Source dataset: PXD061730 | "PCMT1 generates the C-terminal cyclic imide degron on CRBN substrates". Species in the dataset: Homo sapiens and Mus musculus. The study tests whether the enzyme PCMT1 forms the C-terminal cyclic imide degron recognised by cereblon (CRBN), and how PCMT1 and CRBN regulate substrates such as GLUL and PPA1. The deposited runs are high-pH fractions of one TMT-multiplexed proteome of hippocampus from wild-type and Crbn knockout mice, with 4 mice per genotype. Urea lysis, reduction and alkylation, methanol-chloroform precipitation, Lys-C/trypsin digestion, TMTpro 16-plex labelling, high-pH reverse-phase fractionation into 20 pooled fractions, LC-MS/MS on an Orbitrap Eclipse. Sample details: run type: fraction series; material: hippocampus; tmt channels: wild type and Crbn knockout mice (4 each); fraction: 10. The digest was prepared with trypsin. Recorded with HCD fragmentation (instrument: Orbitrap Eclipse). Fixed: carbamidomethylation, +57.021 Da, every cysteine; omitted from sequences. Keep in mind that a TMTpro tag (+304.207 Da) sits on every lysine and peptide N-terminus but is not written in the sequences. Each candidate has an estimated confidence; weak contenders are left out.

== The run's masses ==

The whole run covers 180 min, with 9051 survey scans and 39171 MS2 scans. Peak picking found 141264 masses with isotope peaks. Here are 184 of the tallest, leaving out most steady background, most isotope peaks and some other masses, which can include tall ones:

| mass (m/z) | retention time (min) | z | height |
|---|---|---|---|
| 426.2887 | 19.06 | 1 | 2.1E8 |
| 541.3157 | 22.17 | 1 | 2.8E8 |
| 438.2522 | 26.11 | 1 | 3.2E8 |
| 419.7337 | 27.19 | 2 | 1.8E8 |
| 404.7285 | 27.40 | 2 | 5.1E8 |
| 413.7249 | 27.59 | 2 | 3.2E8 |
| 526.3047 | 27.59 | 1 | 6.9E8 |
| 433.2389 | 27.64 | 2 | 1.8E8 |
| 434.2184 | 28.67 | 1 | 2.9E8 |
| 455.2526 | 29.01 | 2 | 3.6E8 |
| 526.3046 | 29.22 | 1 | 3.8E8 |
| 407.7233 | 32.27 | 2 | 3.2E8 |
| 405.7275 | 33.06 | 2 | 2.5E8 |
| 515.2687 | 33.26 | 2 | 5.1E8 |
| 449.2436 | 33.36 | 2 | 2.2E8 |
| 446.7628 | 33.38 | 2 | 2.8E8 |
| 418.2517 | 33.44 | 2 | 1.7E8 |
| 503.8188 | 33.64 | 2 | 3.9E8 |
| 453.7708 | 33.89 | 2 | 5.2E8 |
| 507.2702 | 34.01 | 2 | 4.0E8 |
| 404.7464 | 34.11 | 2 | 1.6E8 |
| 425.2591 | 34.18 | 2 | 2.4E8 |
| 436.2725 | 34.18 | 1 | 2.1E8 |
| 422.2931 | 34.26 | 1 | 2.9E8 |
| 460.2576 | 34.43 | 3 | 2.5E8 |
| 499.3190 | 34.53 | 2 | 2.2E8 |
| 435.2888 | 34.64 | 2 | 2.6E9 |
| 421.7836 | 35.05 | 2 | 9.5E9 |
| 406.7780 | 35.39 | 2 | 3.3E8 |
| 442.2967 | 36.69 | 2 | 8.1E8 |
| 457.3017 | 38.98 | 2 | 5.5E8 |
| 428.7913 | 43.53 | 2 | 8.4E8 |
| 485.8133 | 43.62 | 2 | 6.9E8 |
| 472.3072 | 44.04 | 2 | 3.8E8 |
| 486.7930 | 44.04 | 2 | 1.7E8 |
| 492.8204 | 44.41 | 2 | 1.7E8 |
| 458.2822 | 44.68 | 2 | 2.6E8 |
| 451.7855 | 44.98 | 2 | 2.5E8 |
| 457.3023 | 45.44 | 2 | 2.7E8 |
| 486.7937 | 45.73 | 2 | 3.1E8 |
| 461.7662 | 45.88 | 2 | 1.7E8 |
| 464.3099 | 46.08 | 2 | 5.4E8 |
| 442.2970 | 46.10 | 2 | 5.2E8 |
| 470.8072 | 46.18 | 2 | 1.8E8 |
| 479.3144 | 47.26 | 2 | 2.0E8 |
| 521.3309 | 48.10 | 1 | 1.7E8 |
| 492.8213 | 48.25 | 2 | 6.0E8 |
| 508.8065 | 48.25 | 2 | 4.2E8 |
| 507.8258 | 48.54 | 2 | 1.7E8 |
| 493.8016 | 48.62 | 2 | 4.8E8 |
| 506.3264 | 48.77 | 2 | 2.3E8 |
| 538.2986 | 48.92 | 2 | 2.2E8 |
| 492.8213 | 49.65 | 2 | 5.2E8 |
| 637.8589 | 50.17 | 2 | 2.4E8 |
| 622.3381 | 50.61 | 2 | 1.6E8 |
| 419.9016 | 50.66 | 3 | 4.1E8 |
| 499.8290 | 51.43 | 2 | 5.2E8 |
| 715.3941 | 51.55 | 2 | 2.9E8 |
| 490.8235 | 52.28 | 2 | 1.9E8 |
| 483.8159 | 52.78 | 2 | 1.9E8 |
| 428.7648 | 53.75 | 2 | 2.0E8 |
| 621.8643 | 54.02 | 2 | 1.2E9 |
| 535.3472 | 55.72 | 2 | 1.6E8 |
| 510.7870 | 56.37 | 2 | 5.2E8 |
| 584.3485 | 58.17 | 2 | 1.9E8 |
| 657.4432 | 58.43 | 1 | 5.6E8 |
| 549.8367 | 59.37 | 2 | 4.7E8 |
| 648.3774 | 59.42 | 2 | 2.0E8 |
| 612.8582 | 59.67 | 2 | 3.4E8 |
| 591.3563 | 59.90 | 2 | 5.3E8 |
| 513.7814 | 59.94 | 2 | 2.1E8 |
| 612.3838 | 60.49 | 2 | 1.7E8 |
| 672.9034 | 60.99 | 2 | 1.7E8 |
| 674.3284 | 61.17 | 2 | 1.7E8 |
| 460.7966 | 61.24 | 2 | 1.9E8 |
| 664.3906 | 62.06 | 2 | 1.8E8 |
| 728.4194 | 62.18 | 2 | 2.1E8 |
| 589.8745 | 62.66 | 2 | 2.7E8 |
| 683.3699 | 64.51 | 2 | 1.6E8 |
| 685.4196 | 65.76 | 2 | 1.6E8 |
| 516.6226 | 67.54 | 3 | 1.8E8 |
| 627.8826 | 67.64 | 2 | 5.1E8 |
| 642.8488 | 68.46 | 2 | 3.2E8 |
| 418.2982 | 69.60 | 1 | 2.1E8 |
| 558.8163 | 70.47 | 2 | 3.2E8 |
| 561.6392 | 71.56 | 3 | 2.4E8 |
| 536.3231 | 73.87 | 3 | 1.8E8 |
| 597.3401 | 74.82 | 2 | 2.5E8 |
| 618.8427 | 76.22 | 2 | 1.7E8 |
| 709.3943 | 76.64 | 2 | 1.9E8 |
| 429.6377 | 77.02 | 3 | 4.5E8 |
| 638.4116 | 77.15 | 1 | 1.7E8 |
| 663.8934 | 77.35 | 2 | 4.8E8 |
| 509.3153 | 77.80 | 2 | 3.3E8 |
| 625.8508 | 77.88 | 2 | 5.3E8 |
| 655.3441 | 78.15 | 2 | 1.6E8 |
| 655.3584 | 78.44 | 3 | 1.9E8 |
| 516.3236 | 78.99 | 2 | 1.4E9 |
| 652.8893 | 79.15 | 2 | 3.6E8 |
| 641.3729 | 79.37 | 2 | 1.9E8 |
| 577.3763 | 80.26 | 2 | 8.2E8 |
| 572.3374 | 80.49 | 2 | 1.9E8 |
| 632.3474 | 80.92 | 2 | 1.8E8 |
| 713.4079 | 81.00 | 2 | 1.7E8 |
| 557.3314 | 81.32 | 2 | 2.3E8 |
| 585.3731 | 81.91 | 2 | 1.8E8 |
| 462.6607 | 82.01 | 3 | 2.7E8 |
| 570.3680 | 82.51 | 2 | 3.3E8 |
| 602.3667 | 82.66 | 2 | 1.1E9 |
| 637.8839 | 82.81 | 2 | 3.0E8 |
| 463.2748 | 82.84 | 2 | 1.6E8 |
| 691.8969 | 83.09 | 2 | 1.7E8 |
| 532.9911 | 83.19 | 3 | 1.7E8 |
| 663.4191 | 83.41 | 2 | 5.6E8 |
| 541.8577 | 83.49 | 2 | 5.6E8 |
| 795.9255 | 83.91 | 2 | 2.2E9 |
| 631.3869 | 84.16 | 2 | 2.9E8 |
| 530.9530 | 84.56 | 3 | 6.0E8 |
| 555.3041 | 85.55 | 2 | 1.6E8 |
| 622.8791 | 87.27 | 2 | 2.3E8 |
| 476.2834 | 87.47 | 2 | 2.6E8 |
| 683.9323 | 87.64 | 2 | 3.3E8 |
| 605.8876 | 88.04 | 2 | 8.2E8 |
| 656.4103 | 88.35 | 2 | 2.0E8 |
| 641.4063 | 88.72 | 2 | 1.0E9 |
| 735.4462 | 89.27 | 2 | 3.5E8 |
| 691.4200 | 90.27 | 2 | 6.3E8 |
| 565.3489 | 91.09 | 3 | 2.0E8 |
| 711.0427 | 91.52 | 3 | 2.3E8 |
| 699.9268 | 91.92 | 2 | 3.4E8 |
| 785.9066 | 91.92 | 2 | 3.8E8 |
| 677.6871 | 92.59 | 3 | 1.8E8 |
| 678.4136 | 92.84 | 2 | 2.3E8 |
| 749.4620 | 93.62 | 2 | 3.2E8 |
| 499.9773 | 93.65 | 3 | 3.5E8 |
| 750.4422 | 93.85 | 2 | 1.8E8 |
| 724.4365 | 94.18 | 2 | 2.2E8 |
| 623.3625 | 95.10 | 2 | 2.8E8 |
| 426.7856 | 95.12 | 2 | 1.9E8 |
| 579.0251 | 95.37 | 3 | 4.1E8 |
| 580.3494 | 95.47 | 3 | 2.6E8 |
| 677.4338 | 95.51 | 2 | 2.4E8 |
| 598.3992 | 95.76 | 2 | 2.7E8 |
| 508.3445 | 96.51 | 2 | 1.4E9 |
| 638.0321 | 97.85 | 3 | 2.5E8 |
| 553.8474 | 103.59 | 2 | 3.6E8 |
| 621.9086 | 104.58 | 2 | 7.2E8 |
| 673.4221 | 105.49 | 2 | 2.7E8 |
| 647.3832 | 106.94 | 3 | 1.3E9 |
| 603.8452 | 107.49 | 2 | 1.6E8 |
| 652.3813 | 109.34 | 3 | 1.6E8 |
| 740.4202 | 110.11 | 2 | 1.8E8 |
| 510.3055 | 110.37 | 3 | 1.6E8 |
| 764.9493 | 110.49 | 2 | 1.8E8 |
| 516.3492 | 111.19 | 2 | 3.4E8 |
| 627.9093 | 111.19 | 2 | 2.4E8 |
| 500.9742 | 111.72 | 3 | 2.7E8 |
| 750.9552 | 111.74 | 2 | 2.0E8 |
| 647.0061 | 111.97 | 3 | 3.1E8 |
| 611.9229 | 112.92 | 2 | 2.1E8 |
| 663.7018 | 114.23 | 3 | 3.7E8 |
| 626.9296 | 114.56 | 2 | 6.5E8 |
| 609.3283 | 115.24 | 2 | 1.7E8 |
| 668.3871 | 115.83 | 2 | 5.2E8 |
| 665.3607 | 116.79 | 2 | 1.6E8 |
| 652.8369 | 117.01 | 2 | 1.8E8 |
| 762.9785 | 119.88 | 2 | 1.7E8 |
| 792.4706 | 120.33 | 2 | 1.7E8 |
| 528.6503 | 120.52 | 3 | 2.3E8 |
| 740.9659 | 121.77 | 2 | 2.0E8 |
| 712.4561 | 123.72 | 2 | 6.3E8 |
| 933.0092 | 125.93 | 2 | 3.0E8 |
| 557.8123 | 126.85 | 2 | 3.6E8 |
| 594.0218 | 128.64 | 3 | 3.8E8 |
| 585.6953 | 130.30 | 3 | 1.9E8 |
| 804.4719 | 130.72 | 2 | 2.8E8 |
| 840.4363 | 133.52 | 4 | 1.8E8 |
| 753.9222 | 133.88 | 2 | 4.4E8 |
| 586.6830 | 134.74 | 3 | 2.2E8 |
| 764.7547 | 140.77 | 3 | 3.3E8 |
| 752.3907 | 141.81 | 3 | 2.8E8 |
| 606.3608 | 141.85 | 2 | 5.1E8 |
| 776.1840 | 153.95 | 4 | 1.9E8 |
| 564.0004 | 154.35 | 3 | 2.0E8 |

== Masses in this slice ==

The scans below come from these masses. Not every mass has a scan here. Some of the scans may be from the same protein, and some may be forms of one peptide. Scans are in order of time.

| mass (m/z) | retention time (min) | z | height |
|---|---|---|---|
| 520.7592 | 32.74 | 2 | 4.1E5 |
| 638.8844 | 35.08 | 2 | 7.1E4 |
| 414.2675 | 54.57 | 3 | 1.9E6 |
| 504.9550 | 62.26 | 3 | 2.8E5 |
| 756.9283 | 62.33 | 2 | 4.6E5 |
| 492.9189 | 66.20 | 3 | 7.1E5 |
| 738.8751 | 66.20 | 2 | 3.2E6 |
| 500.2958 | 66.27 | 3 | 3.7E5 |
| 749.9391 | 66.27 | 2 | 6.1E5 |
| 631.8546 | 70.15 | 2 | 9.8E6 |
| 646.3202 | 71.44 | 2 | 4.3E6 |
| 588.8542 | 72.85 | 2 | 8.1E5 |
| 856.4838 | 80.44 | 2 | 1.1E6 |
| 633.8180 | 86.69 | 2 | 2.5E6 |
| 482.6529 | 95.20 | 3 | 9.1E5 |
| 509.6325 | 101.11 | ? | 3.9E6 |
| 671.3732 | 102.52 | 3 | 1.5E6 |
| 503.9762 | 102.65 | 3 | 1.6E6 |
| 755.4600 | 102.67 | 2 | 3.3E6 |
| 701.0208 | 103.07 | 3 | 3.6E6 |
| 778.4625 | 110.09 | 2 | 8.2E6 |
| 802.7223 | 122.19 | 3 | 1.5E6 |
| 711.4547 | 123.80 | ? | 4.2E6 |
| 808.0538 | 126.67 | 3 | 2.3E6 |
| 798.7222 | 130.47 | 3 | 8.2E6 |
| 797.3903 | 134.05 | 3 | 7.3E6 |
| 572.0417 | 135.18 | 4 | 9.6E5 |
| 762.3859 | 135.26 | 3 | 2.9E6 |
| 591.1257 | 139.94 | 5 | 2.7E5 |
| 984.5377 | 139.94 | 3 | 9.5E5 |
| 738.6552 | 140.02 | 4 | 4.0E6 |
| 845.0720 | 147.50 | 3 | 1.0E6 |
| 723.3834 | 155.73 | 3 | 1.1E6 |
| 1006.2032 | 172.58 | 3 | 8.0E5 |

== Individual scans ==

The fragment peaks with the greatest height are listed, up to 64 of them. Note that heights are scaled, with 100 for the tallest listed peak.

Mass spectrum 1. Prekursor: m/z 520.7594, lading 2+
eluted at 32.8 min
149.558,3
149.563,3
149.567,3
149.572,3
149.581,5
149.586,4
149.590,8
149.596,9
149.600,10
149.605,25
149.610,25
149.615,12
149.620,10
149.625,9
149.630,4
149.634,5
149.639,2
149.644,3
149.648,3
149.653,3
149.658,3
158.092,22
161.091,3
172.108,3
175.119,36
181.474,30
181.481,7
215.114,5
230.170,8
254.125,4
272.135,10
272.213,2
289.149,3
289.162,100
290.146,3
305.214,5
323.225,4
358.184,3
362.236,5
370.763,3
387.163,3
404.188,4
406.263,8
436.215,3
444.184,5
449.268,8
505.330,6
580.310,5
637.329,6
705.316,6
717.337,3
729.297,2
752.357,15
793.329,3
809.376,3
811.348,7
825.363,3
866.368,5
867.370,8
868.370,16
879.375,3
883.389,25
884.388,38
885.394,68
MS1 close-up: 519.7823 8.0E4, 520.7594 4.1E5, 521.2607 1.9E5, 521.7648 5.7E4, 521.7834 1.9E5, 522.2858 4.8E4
Fragment ions: 175.12 -> y1 +R; 289.16 -> y3 +GG; 404.19 -> y4 +N(deam); 362.24 -> b1 +G; 449.27 -> b2 +S; 580.31 -> b3 +M; 637.33 -> b4 +G; 752.36 -> b5 +N(deam); 809.38 -> b6 +G; 158.09 -> y1-17; 215.11 -> y2-17; 272.14 -> y3-17; 387.16 -> y4-17; 444.18 -> y5-17; 305.21 -> whole tag
Assignment: GSMGN(deam)GGR
Confidence: confident, 99%
Protein: Metabotropic glutamate receptor 5 (Grm5, Q3UVX5)

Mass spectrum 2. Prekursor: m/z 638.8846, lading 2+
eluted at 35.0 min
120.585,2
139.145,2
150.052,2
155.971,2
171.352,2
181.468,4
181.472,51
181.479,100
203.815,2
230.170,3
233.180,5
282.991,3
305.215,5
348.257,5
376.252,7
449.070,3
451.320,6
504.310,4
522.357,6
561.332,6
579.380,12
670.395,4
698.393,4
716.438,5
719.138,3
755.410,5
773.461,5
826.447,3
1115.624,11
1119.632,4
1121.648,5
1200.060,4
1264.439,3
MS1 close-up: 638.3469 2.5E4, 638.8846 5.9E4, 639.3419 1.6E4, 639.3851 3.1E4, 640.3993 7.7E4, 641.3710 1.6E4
Fragment ions: 451.32 -> y1 +K; 522.36 -> y2 +A; 579.38 -> y3 +G; 716.44 -> y4 +H; 773.46 -> y5 +G; 376.25 -> b1 +A; 504.31 -> b2 +Q; 561.33 -> b3 +G; 698.39 -> b4 +H; 755.41 -> b5 +G; 826.45 -> b6 +A; 348.26 -> a1; 670.40 -> a4; 305.22 -> whole tag
Assignment: AQGHGAK
Confidence: confident, 99%
Protein: Very-long-chain (3R)-3-hydroxyacyl-CoA dehydratase 3 (Hacd3, Q8K2C9)

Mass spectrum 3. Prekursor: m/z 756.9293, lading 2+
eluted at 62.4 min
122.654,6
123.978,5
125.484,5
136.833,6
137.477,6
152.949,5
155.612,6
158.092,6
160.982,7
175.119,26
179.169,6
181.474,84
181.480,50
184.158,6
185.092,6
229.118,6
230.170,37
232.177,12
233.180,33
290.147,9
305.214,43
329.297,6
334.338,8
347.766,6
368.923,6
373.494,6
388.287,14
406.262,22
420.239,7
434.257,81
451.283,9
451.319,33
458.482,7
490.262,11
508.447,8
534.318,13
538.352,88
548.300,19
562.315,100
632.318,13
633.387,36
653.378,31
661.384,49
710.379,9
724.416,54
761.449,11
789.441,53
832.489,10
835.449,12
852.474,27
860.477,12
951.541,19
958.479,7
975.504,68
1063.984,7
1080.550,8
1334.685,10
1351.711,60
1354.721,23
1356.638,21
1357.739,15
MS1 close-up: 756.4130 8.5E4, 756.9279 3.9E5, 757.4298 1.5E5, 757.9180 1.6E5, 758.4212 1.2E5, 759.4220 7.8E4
Fragment ions: 451.32 -> y1 +K; 538.35 -> y2 +S; 653.38 -> y3 +D; 724.42 -> y4 +A; 852.47 -> y5 +Q; 951.54 -> y6 +V; 434.26 -> b1 +E; 562.32 -> b2 +Q; 661.38 -> b3 +V; 789.44 -> b4 +Q; 860.48 -> b5 +A; 975.50 -> b6 +D; 835.45 -> y5-17; 958.48 -> b6-17; 406.26 -> a1; 534.32 -> a2; 633.39 -> a3; 761.45 -> a4; 832.49 -> a5; 305.21 -> whole tag
Assignment: EQVQADSK
Confidence: confident, 99%
Protein: Syntaxin-binding protein 4 (Stxbp4, Q9WV89)

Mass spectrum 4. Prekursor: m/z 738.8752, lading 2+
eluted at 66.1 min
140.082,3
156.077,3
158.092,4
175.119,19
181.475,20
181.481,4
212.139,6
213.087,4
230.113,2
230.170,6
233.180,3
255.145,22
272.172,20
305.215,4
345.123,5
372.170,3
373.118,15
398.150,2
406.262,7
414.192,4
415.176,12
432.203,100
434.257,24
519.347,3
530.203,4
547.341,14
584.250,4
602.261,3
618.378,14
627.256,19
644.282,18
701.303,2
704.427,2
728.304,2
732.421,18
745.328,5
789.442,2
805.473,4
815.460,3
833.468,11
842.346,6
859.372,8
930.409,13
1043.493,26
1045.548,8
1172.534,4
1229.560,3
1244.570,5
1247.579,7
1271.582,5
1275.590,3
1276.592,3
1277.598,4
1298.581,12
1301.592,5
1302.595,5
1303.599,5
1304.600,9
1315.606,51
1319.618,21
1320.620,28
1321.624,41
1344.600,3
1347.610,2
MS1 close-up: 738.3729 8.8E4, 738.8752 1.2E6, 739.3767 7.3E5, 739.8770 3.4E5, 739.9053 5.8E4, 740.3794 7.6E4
Fragment ions: 175.12 -> y1 +R; 272.17 -> y2 +P; 432.20 -> y3 +C; 644.28 -> y5 +PD; 745.33 -> y6 +T; 859.37 -> y7 +N; 930.41 -> y8 +A; 1043.49 -> y9 +L; 434.26 -> b1 +E; 547.34 -> b2 +L; 618.38 -> b3 +A; 732.42 -> b4 +N; 833.47 -> b5 +T; 1045.55 -> b7 +PD; 158.09 -> y1-17; 255.15 -> y2-17; 414.19 -> y3-18; 415.18 -> y3-17; 530.20 -> y4-17; 627.26 -> y5-17; 728.30 -> y6-17; 842.35 -> y7-17; 815.46 -> b5-18; 406.26 -> a1; 519.35 -> a2; 704.43 -> a4; 805.47 -> a5; 213.09 -> PD internal; 373.12 -> PDC internal; 305.22 -> whole tag
Assignment: ELANTPDCPR
Confidence: confident, 99%
Protein: Phosphatidylinositol transfer protein beta isoform (Pitpnb, Q8JZZ5)

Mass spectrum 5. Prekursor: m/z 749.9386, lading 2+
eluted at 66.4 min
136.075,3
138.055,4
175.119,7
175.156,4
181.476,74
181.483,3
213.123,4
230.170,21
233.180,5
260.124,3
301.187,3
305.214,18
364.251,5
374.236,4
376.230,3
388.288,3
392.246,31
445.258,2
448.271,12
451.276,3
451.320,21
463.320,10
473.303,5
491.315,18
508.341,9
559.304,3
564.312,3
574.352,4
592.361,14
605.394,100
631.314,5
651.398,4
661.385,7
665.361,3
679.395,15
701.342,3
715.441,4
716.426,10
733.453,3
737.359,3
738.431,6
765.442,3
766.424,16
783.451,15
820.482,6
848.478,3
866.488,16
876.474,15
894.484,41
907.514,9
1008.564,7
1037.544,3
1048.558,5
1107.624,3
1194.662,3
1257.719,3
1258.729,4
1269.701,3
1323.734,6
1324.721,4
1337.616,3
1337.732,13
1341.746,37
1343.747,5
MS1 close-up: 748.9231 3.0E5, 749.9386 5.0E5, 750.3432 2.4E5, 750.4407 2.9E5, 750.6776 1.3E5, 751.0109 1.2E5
Fragment ions: 451.32 -> y1 +K; 508.34 -> y2 +G; 605.39 -> y3 +P; 733.45 -> y4 +Q; 820.48 -> y5 +S; 907.51 -> y6 +S; 1008.56 -> y7 +T; 1107.62 -> y8 +V; 392.25 -> b1 +S; 491.32 -> b2 +V; 592.36 -> b3 +T; 679.40 -> b4 +S; 766.42 -> b5 +S; 894.48 -> b6 +Q; 1048.56 -> b8 +PG; 715.44 -> y4-18; 716.43 -> y4-17; 445.26 -> y6-18^2+; 473.30 -> b2-18; 574.35 -> b3-18; 661.39 -> b4-18; 876.47 -> b6-18; 364.25 -> a1; 463.32 -> a2; 651.40 -> a4; 738.43 -> a5; 866.49 -> a6; 305.21 -> whole tag
Assignment: SVTSSQPGK
Confidence: confident, 99%
Protein: Drebrin-like protein (Dbnl, Q62418)

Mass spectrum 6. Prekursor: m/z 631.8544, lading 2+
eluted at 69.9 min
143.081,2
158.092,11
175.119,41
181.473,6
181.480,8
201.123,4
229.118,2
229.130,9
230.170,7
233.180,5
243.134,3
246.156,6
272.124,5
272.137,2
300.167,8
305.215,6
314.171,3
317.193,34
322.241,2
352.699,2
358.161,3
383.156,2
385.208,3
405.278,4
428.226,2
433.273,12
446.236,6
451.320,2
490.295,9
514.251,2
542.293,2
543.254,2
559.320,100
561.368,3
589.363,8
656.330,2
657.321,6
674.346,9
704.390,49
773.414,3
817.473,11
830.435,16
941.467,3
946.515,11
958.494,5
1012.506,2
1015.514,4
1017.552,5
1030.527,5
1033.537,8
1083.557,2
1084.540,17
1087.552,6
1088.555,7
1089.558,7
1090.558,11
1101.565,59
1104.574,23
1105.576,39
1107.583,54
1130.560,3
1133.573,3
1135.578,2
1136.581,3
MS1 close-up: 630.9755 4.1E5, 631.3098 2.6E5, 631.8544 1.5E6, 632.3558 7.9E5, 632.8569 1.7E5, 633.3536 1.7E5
Fragment ions: 175.12 -> y1 +R; 246.16 -> y2 +A; 317.19 -> y3 +A; 446.24 -> y4 +E; 559.32 -> y5 +I; 674.35 -> y6 +D; 773.41 -> y7 +V; 830.44 -> y8 +G; 433.27 -> b1 +Q; 490.30 -> b2 +G; 589.36 -> b3 +V; 704.39 -> b4 +D; 817.47 -> b5 +I; 946.52 -> b6 +E; 1017.55 -> b7 +A; 158.09 -> y1-17; 229.13 -> y2-17; 300.17 -> y3-17; 428.23 -> y4-18; 542.29 -> y5-17; 656.33 -> y6-18; 657.32 -> y6-17; 405.28 -> a1; 561.37 -> a3; 143.08 -> AA internal; 201.12 -> DI-28 internal; 229.12 -> DI internal; 243.13 -> IE internal; 272.12 -> GVD internal; 314.17 -> IEA internal; 358.16 -> DIE internal; 385.21 -> GVDI internal; 305.22 -> whole tag
Assignment: QGVDIEAAR
Confidence: confident, 99%
Protein: Protein phosphatase 1 regulatory subunit 12A (Ppp1r12a, Q9DBR7)

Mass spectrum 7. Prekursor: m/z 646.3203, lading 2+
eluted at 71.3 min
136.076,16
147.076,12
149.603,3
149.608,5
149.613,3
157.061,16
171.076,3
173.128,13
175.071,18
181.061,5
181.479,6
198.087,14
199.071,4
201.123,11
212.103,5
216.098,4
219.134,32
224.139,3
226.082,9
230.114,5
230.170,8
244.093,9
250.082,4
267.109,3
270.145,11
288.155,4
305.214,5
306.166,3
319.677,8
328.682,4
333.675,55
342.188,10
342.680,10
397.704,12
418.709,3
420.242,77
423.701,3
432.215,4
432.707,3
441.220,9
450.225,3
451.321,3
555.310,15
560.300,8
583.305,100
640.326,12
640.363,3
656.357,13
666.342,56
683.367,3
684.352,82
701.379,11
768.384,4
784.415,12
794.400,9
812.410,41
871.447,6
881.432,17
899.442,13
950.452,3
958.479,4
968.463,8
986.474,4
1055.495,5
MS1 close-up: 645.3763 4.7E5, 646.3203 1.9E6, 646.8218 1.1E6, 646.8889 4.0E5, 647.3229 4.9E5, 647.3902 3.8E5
Fragment ions: 219.13 -> y2 +SL; 306.17 -> y3 +S; 420.24 -> b1 +D; 583.31 -> b2 +Y; 684.35 -> b3 +T; 812.41 -> b4 +Q; 899.44 -> b5 +S; 986.47 -> b6 +S; 201.12 -> y2-18; 288.16 -> y3-18; 666.34 -> b3-18; 794.40 -> b4-18; 881.43 -> b5-18; 968.46 -> b6-18; 1055.50 -> b7-18; 555.31 -> a2; 656.36 -> a3; 784.42 -> a4; 871.45 -> a5; 958.48 -> a6; 147.08 -> SS-28 internal; 157.06 -> SS-18 internal; 175.07 -> SS internal; 198.09 -> QS-18 internal; 212.10 -> TQ-18 internal; 216.10 -> QS internal; 230.11 -> TQ internal; 136.08 -> imm Y; 305.21 -> whole tag
Assignment: DYTQSSSSL
Confidence: confident, 99%
Protein: Metabotropic glutamate receptor 5 (Grm5, Q3UVX5)

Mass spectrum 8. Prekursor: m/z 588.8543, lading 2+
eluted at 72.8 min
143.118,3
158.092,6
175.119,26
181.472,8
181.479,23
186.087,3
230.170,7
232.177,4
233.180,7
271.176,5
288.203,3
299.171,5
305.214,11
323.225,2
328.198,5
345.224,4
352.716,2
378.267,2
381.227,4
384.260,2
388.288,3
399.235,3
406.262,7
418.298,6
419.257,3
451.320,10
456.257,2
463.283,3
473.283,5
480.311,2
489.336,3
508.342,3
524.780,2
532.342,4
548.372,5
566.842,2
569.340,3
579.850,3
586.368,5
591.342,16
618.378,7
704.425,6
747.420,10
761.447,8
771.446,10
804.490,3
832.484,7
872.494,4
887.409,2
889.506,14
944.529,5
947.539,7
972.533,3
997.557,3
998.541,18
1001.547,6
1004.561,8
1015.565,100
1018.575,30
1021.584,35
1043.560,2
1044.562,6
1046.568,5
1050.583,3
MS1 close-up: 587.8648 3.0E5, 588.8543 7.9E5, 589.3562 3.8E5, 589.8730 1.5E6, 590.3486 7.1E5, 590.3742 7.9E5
Fragment ions: 175.12 -> y1 +R; 288.20 -> y2 +L; 345.22 -> y3 +G; 473.28 -> y5 +GA; 586.37 -> y6 +L; 463.28 -> b2 +SA; 591.34 -> b3 +Q; 704.43 -> b4 +L; 761.45 -> b5 +G; 832.48 -> b6 +A; 889.51 -> b7 +G; 158.09 -> y1-17; 271.18 -> y2-17; 328.20 -> y3-17; 399.24 -> y4-17; 456.26 -> y5-17; 569.34 -> y6-17; 804.49 -> a6; 579.85 -> parent-18^2+; 186.09 -> GAG internal; 299.17 -> QLG internal; 305.21 -> whole tag
Assignment: SAQLGAGLR
Confidence: possible, 60%
Not ruled out: SAQGLAGLR - unlikely, 15%

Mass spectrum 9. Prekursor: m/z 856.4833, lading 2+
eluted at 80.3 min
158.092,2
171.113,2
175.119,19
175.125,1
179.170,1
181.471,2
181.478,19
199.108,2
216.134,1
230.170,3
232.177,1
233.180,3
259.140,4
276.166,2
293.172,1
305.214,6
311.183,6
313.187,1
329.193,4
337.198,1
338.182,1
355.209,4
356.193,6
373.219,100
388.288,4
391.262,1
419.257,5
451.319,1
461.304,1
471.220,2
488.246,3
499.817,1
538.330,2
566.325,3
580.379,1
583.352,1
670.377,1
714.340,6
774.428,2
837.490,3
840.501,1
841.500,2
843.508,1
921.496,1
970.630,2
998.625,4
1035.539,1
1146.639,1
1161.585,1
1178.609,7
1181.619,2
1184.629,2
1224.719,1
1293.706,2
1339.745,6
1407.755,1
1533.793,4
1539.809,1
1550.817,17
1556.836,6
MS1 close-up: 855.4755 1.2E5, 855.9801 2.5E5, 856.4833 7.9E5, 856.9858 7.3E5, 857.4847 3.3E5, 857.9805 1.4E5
Fragment ions: 175.12 -> y1 +R; 276.17 -> y2 +T; 373.22 -> y3 +P; 488.25 -> y4 +D; 714.34 -> y6 +PE; 1146.64 -> y7 +K; 1293.71 -> y8 +F; 419.26 -> b1 +N; 566.33 -> b2 +F; 998.63 -> b3 +K; 1224.72 -> b5 +PE; 1339.75 -> b6 +D; 670.38 -> b6^2+; 158.09 -> y1-17; 259.14 -> y2-17; 355.21 -> y3-18; 356.19 -> y3-17; 471.22 -> y4-17; 391.26 -> a1; 538.33 -> a2; 970.63 -> a3; 171.11 -> PT-28 internal; 199.11 -> PT internal; 580.38 -> FK internal; 774.43 -> KPED internal; 305.21 -> whole tag
Assignment: NFKPEDPTR
Confidence: confident, 99%
Protein: Dynamin-3 (Dnm3, Q8BZ98)

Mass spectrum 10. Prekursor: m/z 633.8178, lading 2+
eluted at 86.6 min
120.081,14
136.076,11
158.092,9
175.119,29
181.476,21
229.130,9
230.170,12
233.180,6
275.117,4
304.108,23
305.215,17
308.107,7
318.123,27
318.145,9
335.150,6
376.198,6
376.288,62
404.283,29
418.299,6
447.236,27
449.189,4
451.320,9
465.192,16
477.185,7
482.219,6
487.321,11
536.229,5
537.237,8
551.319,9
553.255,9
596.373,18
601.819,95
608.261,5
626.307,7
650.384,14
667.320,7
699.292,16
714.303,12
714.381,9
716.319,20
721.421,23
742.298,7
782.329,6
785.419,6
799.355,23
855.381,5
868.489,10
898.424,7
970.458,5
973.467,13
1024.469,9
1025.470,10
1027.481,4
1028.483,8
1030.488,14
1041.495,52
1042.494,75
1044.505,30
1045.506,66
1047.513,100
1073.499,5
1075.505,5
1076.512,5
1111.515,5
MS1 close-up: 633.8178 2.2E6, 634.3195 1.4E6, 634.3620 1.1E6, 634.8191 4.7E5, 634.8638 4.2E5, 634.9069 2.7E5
Fragment ions: 175.12 -> y1 +R; 335.15 -> y2 +C; 482.22 -> y3 +F; 553.26 -> y4 +A; 716.32 -> y5 +Y; 404.28 -> b1 +V; 551.32 -> b2 +M(ox); 714.38 -> b3 +Y; 785.42 -> b4 +A; 158.09 -> y1-17; 318.12 -> y2-17; 465.19 -> y3-17; 536.23 -> y4-17; 699.29 -> y5-17; 799.36 -> y6-64; 487.32 -> b2-64; 650.38 -> b3-64; 721.42 -> b4-64; 868.49 -> b5-64; 376.29 -> a1; 601.82 -> parent-64^2+; 120.08 -> imm F; 136.08 -> imm Y; 305.22 -> whole tag
Assignment: VM(ox)YAFCR
Confidence: confident, 99%
Protein: Drebrin-like protein (Dbnl, Q62418)

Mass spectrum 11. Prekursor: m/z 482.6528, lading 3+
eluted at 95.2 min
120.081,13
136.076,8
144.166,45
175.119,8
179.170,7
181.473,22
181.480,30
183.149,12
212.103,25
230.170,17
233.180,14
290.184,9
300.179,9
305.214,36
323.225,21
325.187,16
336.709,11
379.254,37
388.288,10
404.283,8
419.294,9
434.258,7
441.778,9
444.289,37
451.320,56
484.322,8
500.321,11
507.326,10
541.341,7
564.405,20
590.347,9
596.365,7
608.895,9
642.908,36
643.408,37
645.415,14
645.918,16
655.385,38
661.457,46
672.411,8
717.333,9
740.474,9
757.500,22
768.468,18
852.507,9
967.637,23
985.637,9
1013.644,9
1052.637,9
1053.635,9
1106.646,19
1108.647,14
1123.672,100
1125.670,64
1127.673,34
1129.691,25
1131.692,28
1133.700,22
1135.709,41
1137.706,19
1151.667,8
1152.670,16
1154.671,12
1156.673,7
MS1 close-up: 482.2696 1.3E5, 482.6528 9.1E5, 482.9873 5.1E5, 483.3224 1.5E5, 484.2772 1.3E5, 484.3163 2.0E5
Fragment ions: 451.32 -> y1 +K; 564.41 -> y2 +L; 661.46 -> y3 +P; 985.64 -> y6 +PNL; 672.41 -> b3 +RPN; 336.71 -> b3^2+; 441.78 -> b5^2+ +LP; 541.34 -> b2-17; 655.39 -> b3-17; 768.47 -> b4-17; 325.19 -> PNL internal; 305.21 -> whole tag
Assignment: RPNLPLK
Confidence: likely, 80%

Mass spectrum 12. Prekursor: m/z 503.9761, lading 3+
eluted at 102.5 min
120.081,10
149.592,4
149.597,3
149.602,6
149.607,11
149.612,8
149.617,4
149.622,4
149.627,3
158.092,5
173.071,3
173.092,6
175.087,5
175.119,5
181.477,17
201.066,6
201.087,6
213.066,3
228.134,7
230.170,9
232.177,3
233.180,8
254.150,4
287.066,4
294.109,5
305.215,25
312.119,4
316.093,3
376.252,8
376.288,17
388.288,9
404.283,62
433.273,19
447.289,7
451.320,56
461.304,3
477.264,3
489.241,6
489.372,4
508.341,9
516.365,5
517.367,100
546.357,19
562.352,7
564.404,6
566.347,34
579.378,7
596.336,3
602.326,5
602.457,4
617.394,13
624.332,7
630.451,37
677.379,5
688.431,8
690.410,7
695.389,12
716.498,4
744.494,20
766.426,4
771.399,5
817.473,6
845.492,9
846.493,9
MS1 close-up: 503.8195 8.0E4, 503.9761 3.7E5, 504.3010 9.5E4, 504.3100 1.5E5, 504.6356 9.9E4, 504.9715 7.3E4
Fragment ions: 451.32 -> y1 +K; 566.35 -> y2 +D; 695.39 -> y3 +E; 766.43 -> y4 +A; 404.28 -> b1 +V; 517.37 -> b2 +L; 630.45 -> b3 +L; 744.49 -> b4 +N; 677.38 -> y3-18; 376.29 -> a1; 489.37 -> a2; 602.46 -> a3; 716.50 -> a4; 173.09 -> AE-28 internal; 201.09 -> AE internal; 228.13 -> LN internal; 305.22 -> whole tag
Assignment: VLLNAEDK
Confidence: confident, 99%
Protein: Vacuolar protein sorting-associated protein 33B (Vps33b, P59016)

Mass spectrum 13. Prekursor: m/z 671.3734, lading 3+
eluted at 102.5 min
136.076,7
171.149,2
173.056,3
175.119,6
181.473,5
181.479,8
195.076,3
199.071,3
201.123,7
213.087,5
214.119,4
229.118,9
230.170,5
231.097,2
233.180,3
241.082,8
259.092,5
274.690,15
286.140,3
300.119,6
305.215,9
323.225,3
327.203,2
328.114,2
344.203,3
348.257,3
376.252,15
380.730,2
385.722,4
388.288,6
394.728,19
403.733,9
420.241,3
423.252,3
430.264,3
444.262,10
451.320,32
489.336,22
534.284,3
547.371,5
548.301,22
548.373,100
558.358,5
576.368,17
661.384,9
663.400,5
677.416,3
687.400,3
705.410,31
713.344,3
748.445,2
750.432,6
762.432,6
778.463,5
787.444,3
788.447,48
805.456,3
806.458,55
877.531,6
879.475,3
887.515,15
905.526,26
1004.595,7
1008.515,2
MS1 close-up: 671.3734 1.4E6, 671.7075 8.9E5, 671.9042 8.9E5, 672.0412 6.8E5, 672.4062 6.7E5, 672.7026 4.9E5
Fragment ions: 451.32 -> y1 +K; 548.37 -> y2 +P; 274.69 -> y2^2+; 663.40 -> y3 +D; 750.43 -> y4 +S; 879.48 -> y5 +E; 1008.52 -> y6 +E; 376.25 -> b1 +A; 489.34 -> b2 +L; 576.37 -> b3 +S; 705.41 -> b4 +E; 806.46 -> b5 +T; 905.53 -> b6 +V; 1004.60 -> b7 +V; 558.36 -> b3-18; 687.40 -> b4-18; 788.45 -> b5-18; 887.52 -> b6-18; 348.26 -> a1; 677.42 -> a4; 778.46 -> a5; 877.53 -> a6; 201.12 -> LS internal; 213.09 -> DP internal; 229.12 -> VE internal; 231.10 -> ET internal; 241.08 -> EE-18 internal; 259.09 -> EE internal; 300.12 -> SDP internal; 305.22 -> whole tag
Assignment: ALSETVVEESDPK
Confidence: confident, 99%
Protein: Volume-regulated anion channel subunit LRRC8A (Lrrc8a, Q80WG5)

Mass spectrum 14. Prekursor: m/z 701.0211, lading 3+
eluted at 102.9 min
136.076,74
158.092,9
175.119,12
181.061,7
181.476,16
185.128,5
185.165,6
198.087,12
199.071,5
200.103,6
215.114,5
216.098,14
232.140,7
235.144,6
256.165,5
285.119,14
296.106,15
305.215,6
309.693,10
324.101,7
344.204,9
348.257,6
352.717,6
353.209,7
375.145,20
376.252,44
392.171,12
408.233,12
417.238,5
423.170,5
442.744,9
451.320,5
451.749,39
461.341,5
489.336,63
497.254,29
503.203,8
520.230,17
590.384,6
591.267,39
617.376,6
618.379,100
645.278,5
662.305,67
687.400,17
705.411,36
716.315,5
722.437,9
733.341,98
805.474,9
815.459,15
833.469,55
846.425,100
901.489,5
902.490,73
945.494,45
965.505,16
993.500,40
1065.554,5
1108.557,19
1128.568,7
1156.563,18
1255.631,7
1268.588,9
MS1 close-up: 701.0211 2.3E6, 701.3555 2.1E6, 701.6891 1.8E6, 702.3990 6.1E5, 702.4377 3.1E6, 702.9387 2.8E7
Fragment ions: 175.12 -> y1 +R; 232.14 -> y2 +G; 392.17 -> y3 +C; 520.23 -> y4 +Q; 591.27 -> y5 +A; 662.31 -> y6 +A; 733.34 -> y7 +A; 846.43 -> y8 +I; 945.49 -> y9 +V; 1108.56 -> y10 +Y; 1268.59 -> y11 +C; 376.25 -> b1 +A; 489.34 -> b2 +I; 618.38 -> b3 +E; 705.41 -> b4 +S; 833.47 -> b5 +Q; 993.50 -> b6 +C; 1156.56 -> b7 +Y; 1255.63 -> b8 +V; 158.09 -> y1-17; 215.11 -> y2-17; 375.15 -> y3-17; 503.20 -> y4-17; 645.28 -> y6-17; 716.32 -> y7-17; 687.40 -> b4-18; 815.46 -> b5-18; 348.26 -> a1; 461.34 -> a2; 590.38 -> a3; 805.47 -> a5; 965.51 -> a6; 1128.57 -> a7; 185.13 -> IA internal; 198.09 -> SQ-18 internal; 200.10 -> AQ internal; 216.10 -> SQ internal; 256.17 -> IAA internal; 296.11 -> CY-28 internal; 324.10 -> CY internal; 423.17 -> CYV internal; 136.08 -> imm Y; 305.22 -> whole tag
Assignment: AIESQCYVIAAAQCGR
Confidence: confident, 99%
Protein: Deaminated glutathione amidase (Nit1, Q8VDK1)

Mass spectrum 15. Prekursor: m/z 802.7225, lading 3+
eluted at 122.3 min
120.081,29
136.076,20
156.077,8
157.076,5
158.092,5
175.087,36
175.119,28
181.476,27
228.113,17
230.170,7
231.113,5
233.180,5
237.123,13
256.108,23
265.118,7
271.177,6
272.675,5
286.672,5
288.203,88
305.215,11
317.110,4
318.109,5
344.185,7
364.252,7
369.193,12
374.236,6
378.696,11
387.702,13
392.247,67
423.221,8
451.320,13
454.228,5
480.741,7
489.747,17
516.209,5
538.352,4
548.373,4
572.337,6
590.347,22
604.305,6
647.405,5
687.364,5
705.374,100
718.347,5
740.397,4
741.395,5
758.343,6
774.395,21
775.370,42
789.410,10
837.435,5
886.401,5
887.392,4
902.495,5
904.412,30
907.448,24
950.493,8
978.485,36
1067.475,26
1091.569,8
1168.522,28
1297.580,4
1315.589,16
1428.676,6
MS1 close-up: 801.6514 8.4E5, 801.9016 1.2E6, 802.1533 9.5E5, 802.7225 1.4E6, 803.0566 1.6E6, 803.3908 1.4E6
Fragment ions: 175.12 -> y1 +R; 288.20 -> y2 +I; 604.31 -> y5 +SND; 718.35 -> y6 +N; 775.37 -> y7 +G; 904.41 -> y8 +E; 1067.48 -> y9 +Y; 1168.52 -> y10 +T; 1315.59 -> y11 +F; 1428.68 -> y12 +L; 392.25 -> b1 +S; 590.35 -> b3 +PT; 705.37 -> b4 +D; 907.45 -> b5 +W(ox); 978.49 -> b6 +A; 1091.57 -> b7 +L; 158.09 -> y1-17; 271.18 -> y2-17; 758.34 -> y7-17; 886.40 -> y8-18; 887.39 -> y8-17; 1297.58 -> y11-18; 572.34 -> b3-18; 687.36 -> b4-18; 364.25 -> a1; 950.49 -> a6; 237.12 -> TY-28 internal; 265.12 -> TY internal; 317.11 -> SND internal; 318.11 -> DW(ox) internal; 516.21 -> PTDW(ox) internal; 120.08 -> imm F; 136.08 -> imm Y; 305.22 -> whole tag
Assignment: SPTDW(ox)ALFTYEGNSNDIR
Confidence: probable, 90%
Protein: Drebrin-like protein (Dbnl, Q62418)

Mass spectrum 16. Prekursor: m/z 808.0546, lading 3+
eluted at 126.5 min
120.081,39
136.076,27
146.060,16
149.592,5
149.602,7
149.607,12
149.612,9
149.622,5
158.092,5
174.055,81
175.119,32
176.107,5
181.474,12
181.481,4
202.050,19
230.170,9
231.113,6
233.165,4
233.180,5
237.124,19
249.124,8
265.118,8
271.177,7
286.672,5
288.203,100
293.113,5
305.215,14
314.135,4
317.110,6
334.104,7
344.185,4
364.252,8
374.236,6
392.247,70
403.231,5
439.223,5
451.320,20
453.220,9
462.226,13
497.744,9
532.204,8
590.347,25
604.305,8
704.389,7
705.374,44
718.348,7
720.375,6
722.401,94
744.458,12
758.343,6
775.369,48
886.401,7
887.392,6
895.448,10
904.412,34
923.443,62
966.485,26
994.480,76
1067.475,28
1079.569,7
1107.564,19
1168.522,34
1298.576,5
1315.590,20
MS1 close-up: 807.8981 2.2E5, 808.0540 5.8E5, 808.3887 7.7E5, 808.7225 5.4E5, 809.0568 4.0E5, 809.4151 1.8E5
Relative to scan 15, the neutral mass is about 16.00 Da heavier. Recurring here: scan 15's y2, y5, y6, y7, y8, y9, y10 and y11. Moved by the same mass: scan 15's b5 to 923.44, b6 to 994.48, b7 to 1107.56.
Fragment ions: 175.12 -> y1 +R; 288.20 -> y2 +I; 403.23 -> y3 +D; 604.31 -> y5 +SN; 718.35 -> y6 +N; 775.37 -> y7 +G; 904.41 -> y8 +E; 1067.48 -> y9 +Y; 1168.52 -> y10 +T; 1315.59 -> y11 +F; 392.25 -> b1 +S; 590.35 -> b3 +PT; 705.37 -> b4 +D; 923.44 -> b5 +W(diox); 994.48 -> b6 +A; 1107.56 -> b7 +L; 158.09 -> y1-17; 271.18 -> y2-17; 758.34 -> y7-17; 886.40 -> y8-18; 887.39 -> y8-17; 1298.58 -> y11-17; 364.25 -> a1; 895.45 -> a5; 966.49 -> a6; 1079.57 -> a7; 231.11 -> FT-18 internal; 237.12 -> TY-28 internal; 249.12 -> FT internal; 265.12 -> TY internal; 293.11 -> YE internal; 314.14 -> PTD internal; 317.11 -> SND internal; 334.10 -> DW(diox) internal; 532.20 -> PTDW(diox) internal; 120.08 -> imm F; 136.08 -> imm Y; 305.22 -> whole tag
Assignment: SPTDW(diox)ALFTYEGNSNDIR
Confidence: probable, 90%
Protein: Drebrin-like protein (Dbnl, Q62418)

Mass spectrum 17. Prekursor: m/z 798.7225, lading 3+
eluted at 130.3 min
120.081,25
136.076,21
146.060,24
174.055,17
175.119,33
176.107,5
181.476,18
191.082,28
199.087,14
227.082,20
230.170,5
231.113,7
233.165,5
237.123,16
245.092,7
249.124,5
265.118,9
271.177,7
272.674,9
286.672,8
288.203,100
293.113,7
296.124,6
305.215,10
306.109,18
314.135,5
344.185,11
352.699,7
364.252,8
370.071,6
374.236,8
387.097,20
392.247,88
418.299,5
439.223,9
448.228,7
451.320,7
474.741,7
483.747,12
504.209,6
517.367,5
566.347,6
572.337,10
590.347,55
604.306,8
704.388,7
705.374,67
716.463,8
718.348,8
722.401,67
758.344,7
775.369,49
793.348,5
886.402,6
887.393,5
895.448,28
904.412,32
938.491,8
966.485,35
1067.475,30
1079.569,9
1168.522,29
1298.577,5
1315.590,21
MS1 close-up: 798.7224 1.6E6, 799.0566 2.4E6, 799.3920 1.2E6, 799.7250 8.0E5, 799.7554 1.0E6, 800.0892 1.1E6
Against scan 15, this peptide measures about 12.00 Da lighter. The peaks in common include that scan's y2, y5, y6, y7, y8, y9, y10 and y11. Moved by the same mass: that scan's b5 to 895.45, b6 to 966.49, b7 to 1079.57.
Fragment ions: 175.12 -> y1 +R; 288.20 -> y2 +I; 604.31 -> y5 +SND; 718.35 -> y6 +N; 775.37 -> y7 +G; 904.41 -> y8 +E; 1067.48 -> y9 +Y; 1168.52 -> y10 +T; 1315.59 -> y11 +F; 392.25 -> b1 +S; 590.35 -> b3 +PT; 705.37 -> b4 +D; 895.45 -> b5 +W(kyn); 966.49 -> b6 +A; 1079.57 -> b7 +L; 271.18 -> y2-17; 758.34 -> y7-17; 886.40 -> y8-18; 887.39 -> y8-17; 1298.58 -> y11-17; 572.34 -> b3-18; 364.25 -> a1; 938.49 -> a6; 231.11 -> FT-18 internal; 237.12 -> TY-28 internal; 249.12 -> FT internal; 265.12 -> TY internal; 293.11 -> YE internal; 296.12 -> PTD-18 internal; 306.11 -> DW(kyn) internal; 314.14 -> PTD internal; 504.21 -> PTDW(kyn) internal; 120.08 -> imm F; 136.08 -> imm Y; 305.22 -> whole tag
Assignment: SPTDW(kyn)ALFTYEGNSNDIR
Confidence: probable, 90%
Protein: Drebrin-like protein (Dbnl, Q62418)

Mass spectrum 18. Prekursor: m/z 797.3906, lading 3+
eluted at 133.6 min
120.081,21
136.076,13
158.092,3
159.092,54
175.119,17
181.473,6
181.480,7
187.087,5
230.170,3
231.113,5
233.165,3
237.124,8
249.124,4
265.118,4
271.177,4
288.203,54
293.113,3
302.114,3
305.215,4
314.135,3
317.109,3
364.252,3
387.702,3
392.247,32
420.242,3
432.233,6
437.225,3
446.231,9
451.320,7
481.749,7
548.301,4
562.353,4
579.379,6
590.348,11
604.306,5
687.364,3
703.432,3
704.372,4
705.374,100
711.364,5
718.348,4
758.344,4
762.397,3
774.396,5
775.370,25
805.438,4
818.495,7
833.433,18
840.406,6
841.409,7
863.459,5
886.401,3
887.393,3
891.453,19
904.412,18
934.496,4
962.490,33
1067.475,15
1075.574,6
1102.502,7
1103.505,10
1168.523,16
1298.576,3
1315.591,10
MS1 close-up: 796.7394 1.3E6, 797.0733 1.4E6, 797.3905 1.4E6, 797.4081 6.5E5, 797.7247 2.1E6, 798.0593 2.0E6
Relative to scan 17, the neutral mass is about 4.00 Da lighter. Recurring here: that scan's y2, y5, y6, y7, y8, y9, y10 and y11. Moved by the same mass: scan 17's b5 to 891.45, b6 to 962.49, b7 to 1075.57.
Fragment ions: 175.12 -> y1 +R; 288.20 -> y2 +I; 604.31 -> y5 +SND; 718.35 -> y6 +N; 775.37 -> y7 +G; 904.41 -> y8 +E; 1067.48 -> y9 +Y; 1168.52 -> y10 +T; 1315.59 -> y11 +F; 392.25 -> b1 +S; 590.35 -> b3 +PT; 705.37 -> b4 +D; 891.45 -> b5 +W; 962.49 -> b6 +A; 1075.57 -> b7 +L; 158.09 -> y1-17; 271.18 -> y2-17; 758.34 -> y7-17; 886.40 -> y8-18; 887.39 -> y8-17; 1298.58 -> y11-17; 687.36 -> b4-18; 364.25 -> a1; 562.35 -> a3; 863.46 -> a5; 934.50 -> a6; 231.11 -> FT-18 internal; 237.12 -> TY-28 internal; 249.12 -> FT internal; 265.12 -> TY internal; 293.11 -> YE internal; 302.11 -> DW internal; 314.14 -> PTD internal; 317.11 -> SND internal; 120.08 -> imm F; 136.08 -> imm Y; 159.09 -> imm W; 305.22 -> whole tag
Assignment: SPTDWALFTYEGNSNDIR
Confidence: confident, 99%
Protein: Drebrin-like protein (Dbnl, Q62418)
Probably mixed in: DAGYEFDICFTSVQK [z=3] - 451.32 -> y1; 548.30 -> b3; 579.38 -> y2; 711.36 -> b4; 840.41 -> b5; 1102.50 -> b7

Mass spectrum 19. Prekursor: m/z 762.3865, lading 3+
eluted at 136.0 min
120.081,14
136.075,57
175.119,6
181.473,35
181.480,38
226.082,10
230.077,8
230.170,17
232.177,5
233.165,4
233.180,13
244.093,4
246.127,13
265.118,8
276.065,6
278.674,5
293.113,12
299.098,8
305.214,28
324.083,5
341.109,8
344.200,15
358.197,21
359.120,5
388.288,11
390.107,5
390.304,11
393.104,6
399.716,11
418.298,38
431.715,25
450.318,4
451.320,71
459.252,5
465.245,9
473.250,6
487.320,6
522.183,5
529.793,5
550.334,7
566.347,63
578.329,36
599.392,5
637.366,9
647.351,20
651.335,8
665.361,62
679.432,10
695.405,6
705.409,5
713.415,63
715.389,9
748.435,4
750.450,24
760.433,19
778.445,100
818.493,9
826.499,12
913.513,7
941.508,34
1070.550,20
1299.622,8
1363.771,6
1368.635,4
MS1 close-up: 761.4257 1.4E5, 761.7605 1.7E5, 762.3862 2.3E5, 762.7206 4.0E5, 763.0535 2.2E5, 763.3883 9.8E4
Fragment ions: 451.32 -> y1 +K; 566.35 -> y2 +D; 713.42 -> y3 +F; 826.50 -> y4 +I; 418.30 -> b1 +L; 578.33 -> b2 +C; 665.36 -> b3 +S; 778.45 -> b4 +L; 941.51 -> b5 +Y; 1070.55 -> b6 +E; 1299.62 -> b8 +ND; 695.41 -> y3-18; 647.35 -> b3-18; 760.43 -> b4-18; 390.30 -> a1; 550.33 -> a2; 637.37 -> a3; 750.45 -> a4; 913.51 -> a5; 226.08 -> EN-18 internal; 230.08 -> ND internal; 244.09 -> EN internal; 265.12 -> YE-28 internal; 276.07 -> DC internal; 293.11 -> YE internal; 341.11 -> END-18 internal; 359.12 -> END internal; 390.11 -> NDC internal; 522.18 -> YEND internal; 120.08 -> imm F; 136.08 -> imm Y; 305.21 -> whole tag
Assignment: LCSLYENDCIFDK
Confidence: confident, 99%
Protein: Serine/threonine-protein phosphatase 2A 55 kDa regulatory subunit B alpha isoform (Ppp2r2a, Q6P1F6) (or a close relative)

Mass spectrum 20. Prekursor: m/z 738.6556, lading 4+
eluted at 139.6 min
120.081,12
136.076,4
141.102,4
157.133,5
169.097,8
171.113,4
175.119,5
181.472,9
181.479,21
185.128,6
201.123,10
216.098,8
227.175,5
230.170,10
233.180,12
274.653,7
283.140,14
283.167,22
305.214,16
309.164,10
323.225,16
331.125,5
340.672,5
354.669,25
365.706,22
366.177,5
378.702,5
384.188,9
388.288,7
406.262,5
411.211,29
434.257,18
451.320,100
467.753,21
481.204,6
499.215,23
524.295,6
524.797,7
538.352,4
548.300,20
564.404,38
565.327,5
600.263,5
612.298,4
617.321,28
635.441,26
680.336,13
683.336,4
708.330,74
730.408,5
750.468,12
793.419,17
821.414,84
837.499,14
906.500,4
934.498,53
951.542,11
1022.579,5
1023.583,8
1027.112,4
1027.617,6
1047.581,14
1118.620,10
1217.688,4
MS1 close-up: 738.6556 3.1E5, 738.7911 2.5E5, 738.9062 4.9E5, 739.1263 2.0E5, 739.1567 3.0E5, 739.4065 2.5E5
Fragment ions: 451.32 -> y1 +K; 564.40 -> y2 +L; 635.44 -> y3 +A; 750.47 -> y4 +D; 837.50 -> y5 +S; 951.54 -> y6 +N; 1022.58 -> y7 +A; 434.26 -> b1 +E; 548.30 -> b2 +N; 708.33 -> b3 +C; 821.41 -> b4 +L; 934.50 -> b5 +I; 1047.58 -> b6 +L; 1118.62 -> b7 +A; 1217.69 -> b8 +V; 406.26 -> a1; 680.34 -> a3; 793.42 -> a4; 906.50 -> a5; 141.10 -> PA-28 internal; 157.13 -> LA-28 internal; 169.10 -> PA internal; 171.11 -> AV internal; 185.13 -> LA internal; 201.12 -> VT internal; 216.10 -> NT internal; 227.18 -> LI internal; 283.14 -> PAN internal; 331.13 -> NTD internal; 384.19 -> TPAN internal; 499.22 -> PANTD internal; 612.30 -> PANTDL internal; 305.21 -> whole tag
Assignment: ENCLILAVTPANTDLANSDALK
Confidence: confident, 99%
Protein: Dynamin-3 (Dnm3, Q8BZ98)

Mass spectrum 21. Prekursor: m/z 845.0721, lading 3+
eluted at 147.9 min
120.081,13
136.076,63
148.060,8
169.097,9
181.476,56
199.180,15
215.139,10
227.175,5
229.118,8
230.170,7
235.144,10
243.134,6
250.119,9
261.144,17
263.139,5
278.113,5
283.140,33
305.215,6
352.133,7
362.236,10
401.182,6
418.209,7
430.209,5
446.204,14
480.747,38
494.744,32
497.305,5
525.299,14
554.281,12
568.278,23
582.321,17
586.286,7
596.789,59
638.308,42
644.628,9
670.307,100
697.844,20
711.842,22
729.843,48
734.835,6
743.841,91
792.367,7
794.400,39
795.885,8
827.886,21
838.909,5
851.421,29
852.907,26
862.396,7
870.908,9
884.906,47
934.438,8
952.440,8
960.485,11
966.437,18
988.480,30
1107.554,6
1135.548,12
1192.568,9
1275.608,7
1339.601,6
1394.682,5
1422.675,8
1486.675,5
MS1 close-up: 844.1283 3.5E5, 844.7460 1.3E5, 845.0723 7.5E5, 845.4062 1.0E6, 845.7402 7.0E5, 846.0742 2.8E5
Fragment ions: 148.06 -> y1 +E; 261.14 -> y2 +I; 362.24 -> b1 +G; 525.30 -> b2 +Y; 582.32 -> b3 +G; 794.40 -> b5 +PD; 851.42 -> b6 +G; 988.48 -> b7 +H; 494.74 -> b7^2+; 1135.55 -> b8 +F; 568.28 -> b8^2+; 1192.57 -> b9 +G; 596.79 -> b9^2+; 1339.60 -> b10 +M(ox); 670.31 -> b10^2+; 1486.68 -> b11 +F; 743.84 -> b11^2+; 792.37 -> b12^2+ +P; 827.89 -> b13^2+ +A; 884.91 -> b14^2+ +N; 966.44 -> b15^2+ +Y; 243.13 -> y2-18; 1275.61 -> b10-64; 1422.68 -> b11-64; 734.84 -> b11-18^2+; 497.31 -> a2; 960.49 -> a7; 1107.55 -> a8; 169.10 -> PA internal; 199.18 -> LI-28 internal; 227.18 -> LI internal; 229.12 -> VE internal; 235.14 -> YV-28 internal; 250.12 -> NY-28 internal; 263.14 -> YV internal; 278.11 -> NY internal; 283.14 -> PAN internal; 352.13 -> FGM(ox) internal; 430.21 -> FPAN internal; 446.20 -> PANY internal; 120.08 -> imm F; 136.08 -> imm Y; 305.22 -> whole tag
Assignment: GYGPDGHFGM(ox)FPANYVELIE
Confidence: confident, 99%
Protein: Drebrin-like protein (Dbnl, Q62418)

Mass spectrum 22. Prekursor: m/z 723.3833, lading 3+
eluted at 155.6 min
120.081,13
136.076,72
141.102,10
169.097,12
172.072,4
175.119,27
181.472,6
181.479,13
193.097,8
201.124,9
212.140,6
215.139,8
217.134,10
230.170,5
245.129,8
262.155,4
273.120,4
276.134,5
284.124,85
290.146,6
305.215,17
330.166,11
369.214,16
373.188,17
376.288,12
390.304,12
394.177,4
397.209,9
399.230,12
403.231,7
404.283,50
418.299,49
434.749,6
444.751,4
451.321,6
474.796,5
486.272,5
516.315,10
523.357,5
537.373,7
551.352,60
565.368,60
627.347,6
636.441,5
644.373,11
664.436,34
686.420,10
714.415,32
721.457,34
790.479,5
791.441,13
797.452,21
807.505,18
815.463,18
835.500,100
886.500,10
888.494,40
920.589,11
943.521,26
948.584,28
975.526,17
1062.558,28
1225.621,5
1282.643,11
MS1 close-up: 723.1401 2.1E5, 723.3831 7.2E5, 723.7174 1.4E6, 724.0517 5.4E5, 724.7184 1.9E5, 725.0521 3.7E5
Fragment ions: 175.12 -> y1 +R; 290.15 -> y2 +D; 403.23 -> y3 +L; 516.32 -> y4 +L; 644.37 -> y5 +Q; 791.44 -> y6 +F; 888.49 -> y7 +P; 444.75 -> y7^2+; 975.53 -> y8 +S; 1062.56 -> y9 +S; 1225.62 -> y10 +Y; 1282.64 -> y11 +G; 404.28 -> b1 +V; 551.35 -> b2 +F; 714.42 -> b3 +Y; 815.46 -> b4 +T; 886.50 -> b5 +A; 943.52 -> b6 +G; 273.12 -> y2-17; 627.35 -> y5-17; 797.45 -> b4-18; 376.29 -> a1; 523.36 -> a2; 686.42 -> a3; 217.13 -> PF-28 internal; 245.13 -> PF internal; 276.13 -> FQ internal; 373.19 -> PFQ internal; 486.27 -> PFQL internal; 120.08 -> imm F; 136.08 -> imm Y; 305.22 -> whole tag
Assignment: VFYTAGYSSPFQLLDR
Confidence: confident, 99%
Protein: Heme-binding protein 2 (Hebp2, Q9WU63)

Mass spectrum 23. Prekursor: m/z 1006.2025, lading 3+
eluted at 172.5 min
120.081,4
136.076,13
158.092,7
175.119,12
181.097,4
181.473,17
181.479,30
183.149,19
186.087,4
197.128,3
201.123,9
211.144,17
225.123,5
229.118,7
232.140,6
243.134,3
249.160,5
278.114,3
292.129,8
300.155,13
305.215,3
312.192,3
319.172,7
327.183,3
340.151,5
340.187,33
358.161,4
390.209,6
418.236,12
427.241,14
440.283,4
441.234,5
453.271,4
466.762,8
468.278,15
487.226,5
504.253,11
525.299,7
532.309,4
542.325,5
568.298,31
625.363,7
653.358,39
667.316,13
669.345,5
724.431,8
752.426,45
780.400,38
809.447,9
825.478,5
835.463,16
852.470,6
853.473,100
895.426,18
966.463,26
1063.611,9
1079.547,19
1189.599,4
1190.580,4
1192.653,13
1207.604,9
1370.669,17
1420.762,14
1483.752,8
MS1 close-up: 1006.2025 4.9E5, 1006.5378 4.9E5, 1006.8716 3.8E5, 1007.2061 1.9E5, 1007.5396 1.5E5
Fragment ions: 175.12 -> y1 +R; 232.14 -> y2 +G; 319.17 -> y3 +S; 390.21 -> y4 +A; 504.25 -> y5 +N; 667.32 -> y6 +Y; 780.40 -> y7 +L; 895.43 -> y8 +D; 966.46 -> y9 +A; 1079.55 -> y10 +L; 1207.60 -> y11 +Q; 1370.67 -> y12 +Y; 1483.75 -> y13 +L; 468.28 -> b1 +Y; 525.30 -> b2 +G; 653.36 -> b3 +Q; 752.43 -> b4 +V; 853.47 -> b5 +T; 1063.61 -> b7 +PL; 1192.65 -> b8 +E; 1420.76 -> b10 +ID; 158.09 -> y1-17; 487.23 -> y5-17; 1189.60 -> y11-18; 1190.58 -> y11-17; 835.46 -> b5-18; 440.28 -> a1; 625.36 -> a3; 724.43 -> a4; 825.48 -> a5; 183.15 -> PL-28 internal; 186.09 -> GQ internal; 201.12 -> VT internal; 211.14 -> PL internal; 225.12 -> LE-18 internal; 229.12 -> ID internal; 243.13 -> LE internal; 278.11 -> YN internal; 292.13 -> YQ internal; 300.16 -> LAD internal; 312.19 -> TPL internal; 340.15 -> EID-18 internal; 340.19 -> PLE internal; 358.16 -> EID internal; 441.23 -> TPLE internal; 453.27 -> PLEI internal; 568.30 -> PLEID internal; 136.08 -> imm Y; 305.22 -> whole tag
Assignment: YGQVTPLEIDILYQLADLYNASGR
Confidence: confident, 99%
Protein: Electrogenic aspartate/glutamate antiporter SLC25A12, mitochondrial (Slc25a12, Q8BH59)

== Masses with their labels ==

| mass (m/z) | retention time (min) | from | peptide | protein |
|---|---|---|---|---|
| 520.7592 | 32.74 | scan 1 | GSMGN(deam)GGR | Grm5 |
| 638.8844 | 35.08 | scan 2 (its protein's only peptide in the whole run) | AQGHGAK | Hacd3 (rests on one peptide) |
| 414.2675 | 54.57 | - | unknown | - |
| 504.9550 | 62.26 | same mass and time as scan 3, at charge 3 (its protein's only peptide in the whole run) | EQVQADSK | Stxbp4 (rests on one peptide) |
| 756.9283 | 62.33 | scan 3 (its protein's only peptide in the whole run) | EQVQADSK | Stxbp4 (rests on one peptide) |
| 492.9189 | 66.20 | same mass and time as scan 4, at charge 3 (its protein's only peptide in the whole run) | ELANTPDCPR | Pitpnb (rests on one peptide) |
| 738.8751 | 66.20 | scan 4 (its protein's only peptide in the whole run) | ELANTPDCPR | Pitpnb (rests on one peptide) |
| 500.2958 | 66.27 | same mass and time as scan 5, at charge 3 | SVTSSQPGK | Dbnl |
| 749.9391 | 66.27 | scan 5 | SVTSSQPGK | Dbnl |
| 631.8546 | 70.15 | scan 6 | QGVDIEAAR | Ppp1r12a |
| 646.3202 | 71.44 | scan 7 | DYTQSSSSL | Grm5 |
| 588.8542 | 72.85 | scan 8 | SAQLGAGLR (uncertain) | - |
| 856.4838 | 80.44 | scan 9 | NFKPEDPTR | Dnm3 |
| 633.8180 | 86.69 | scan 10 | VM(ox)YAFCR | Dbnl |
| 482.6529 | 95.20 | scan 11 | RPNLPLK (uncertain) | - |
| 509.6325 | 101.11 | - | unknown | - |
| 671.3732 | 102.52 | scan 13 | ALSETVVEESDPK | Lrrc8a |
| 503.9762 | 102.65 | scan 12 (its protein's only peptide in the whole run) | VLLNAEDK | Vps33b (rests on one peptide) |
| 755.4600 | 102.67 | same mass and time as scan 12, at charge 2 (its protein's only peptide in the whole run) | VLLNAEDK | Vps33b (rests on one peptide) |
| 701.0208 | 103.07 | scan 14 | AIESQCYVIAAAQCGR | Nit1 |
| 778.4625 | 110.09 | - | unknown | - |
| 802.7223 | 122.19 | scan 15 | SPTDW(ox)ALFTYEGNSNDIR | Dbnl |
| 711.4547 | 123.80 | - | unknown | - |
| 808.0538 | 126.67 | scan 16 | SPTDW(diox)ALFTYEGNSNDIR | Dbnl |
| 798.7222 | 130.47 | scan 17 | SPTDW(kyn)ALFTYEGNSNDIR | Dbnl |
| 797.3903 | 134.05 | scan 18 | SPTDWALFTYEGNSNDIR | Dbnl |
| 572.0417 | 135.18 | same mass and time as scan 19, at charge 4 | LCSLYENDCIFDK | Ppp2r2a (or a close relative) |
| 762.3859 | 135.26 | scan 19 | LCSLYENDCIFDK | Ppp2r2a (or a close relative) |
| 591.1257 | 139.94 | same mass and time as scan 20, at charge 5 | ENCLILAVTPANTDLANSDALK | Dnm3 |
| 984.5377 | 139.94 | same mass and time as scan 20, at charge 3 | ENCLILAVTPANTDLANSDALK | Dnm3 |
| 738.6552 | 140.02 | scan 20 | ENCLILAVTPANTDLANSDALK | Dnm3 |
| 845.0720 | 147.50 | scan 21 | GYGPDGHFGM(ox)FPANYVELIE | Dbnl |
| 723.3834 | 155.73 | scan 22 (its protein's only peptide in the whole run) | VFYTAGYSSPFQLLDR | Hebp2 (rests on one peptide) |
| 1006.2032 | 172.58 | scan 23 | YGQVTPLEIDILYQLADLYNASGR | Slc25a12 |

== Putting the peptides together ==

- Scans 1 and 7: 2 peptides of Metabotropic glutamate receptor 5 (Grm5, Q3UVX5). These scans cover residues 896-903 and 1195-1203 of its 1203 residues.
- Scans 5, 10, 15, 16, 17, 18 and 21: 4 peptides of Drebrin-like protein (Dbnl, Q62418). These scans cover residues 24-41, 62-68, 280-288 and 417-436 of its 436 residues.
- Scans 9 and 20: 2 peptides of Dynamin-3 (Dnm3, Q8BZ98). These scans cover residues 167-188 and 316-324 of its 863 residues.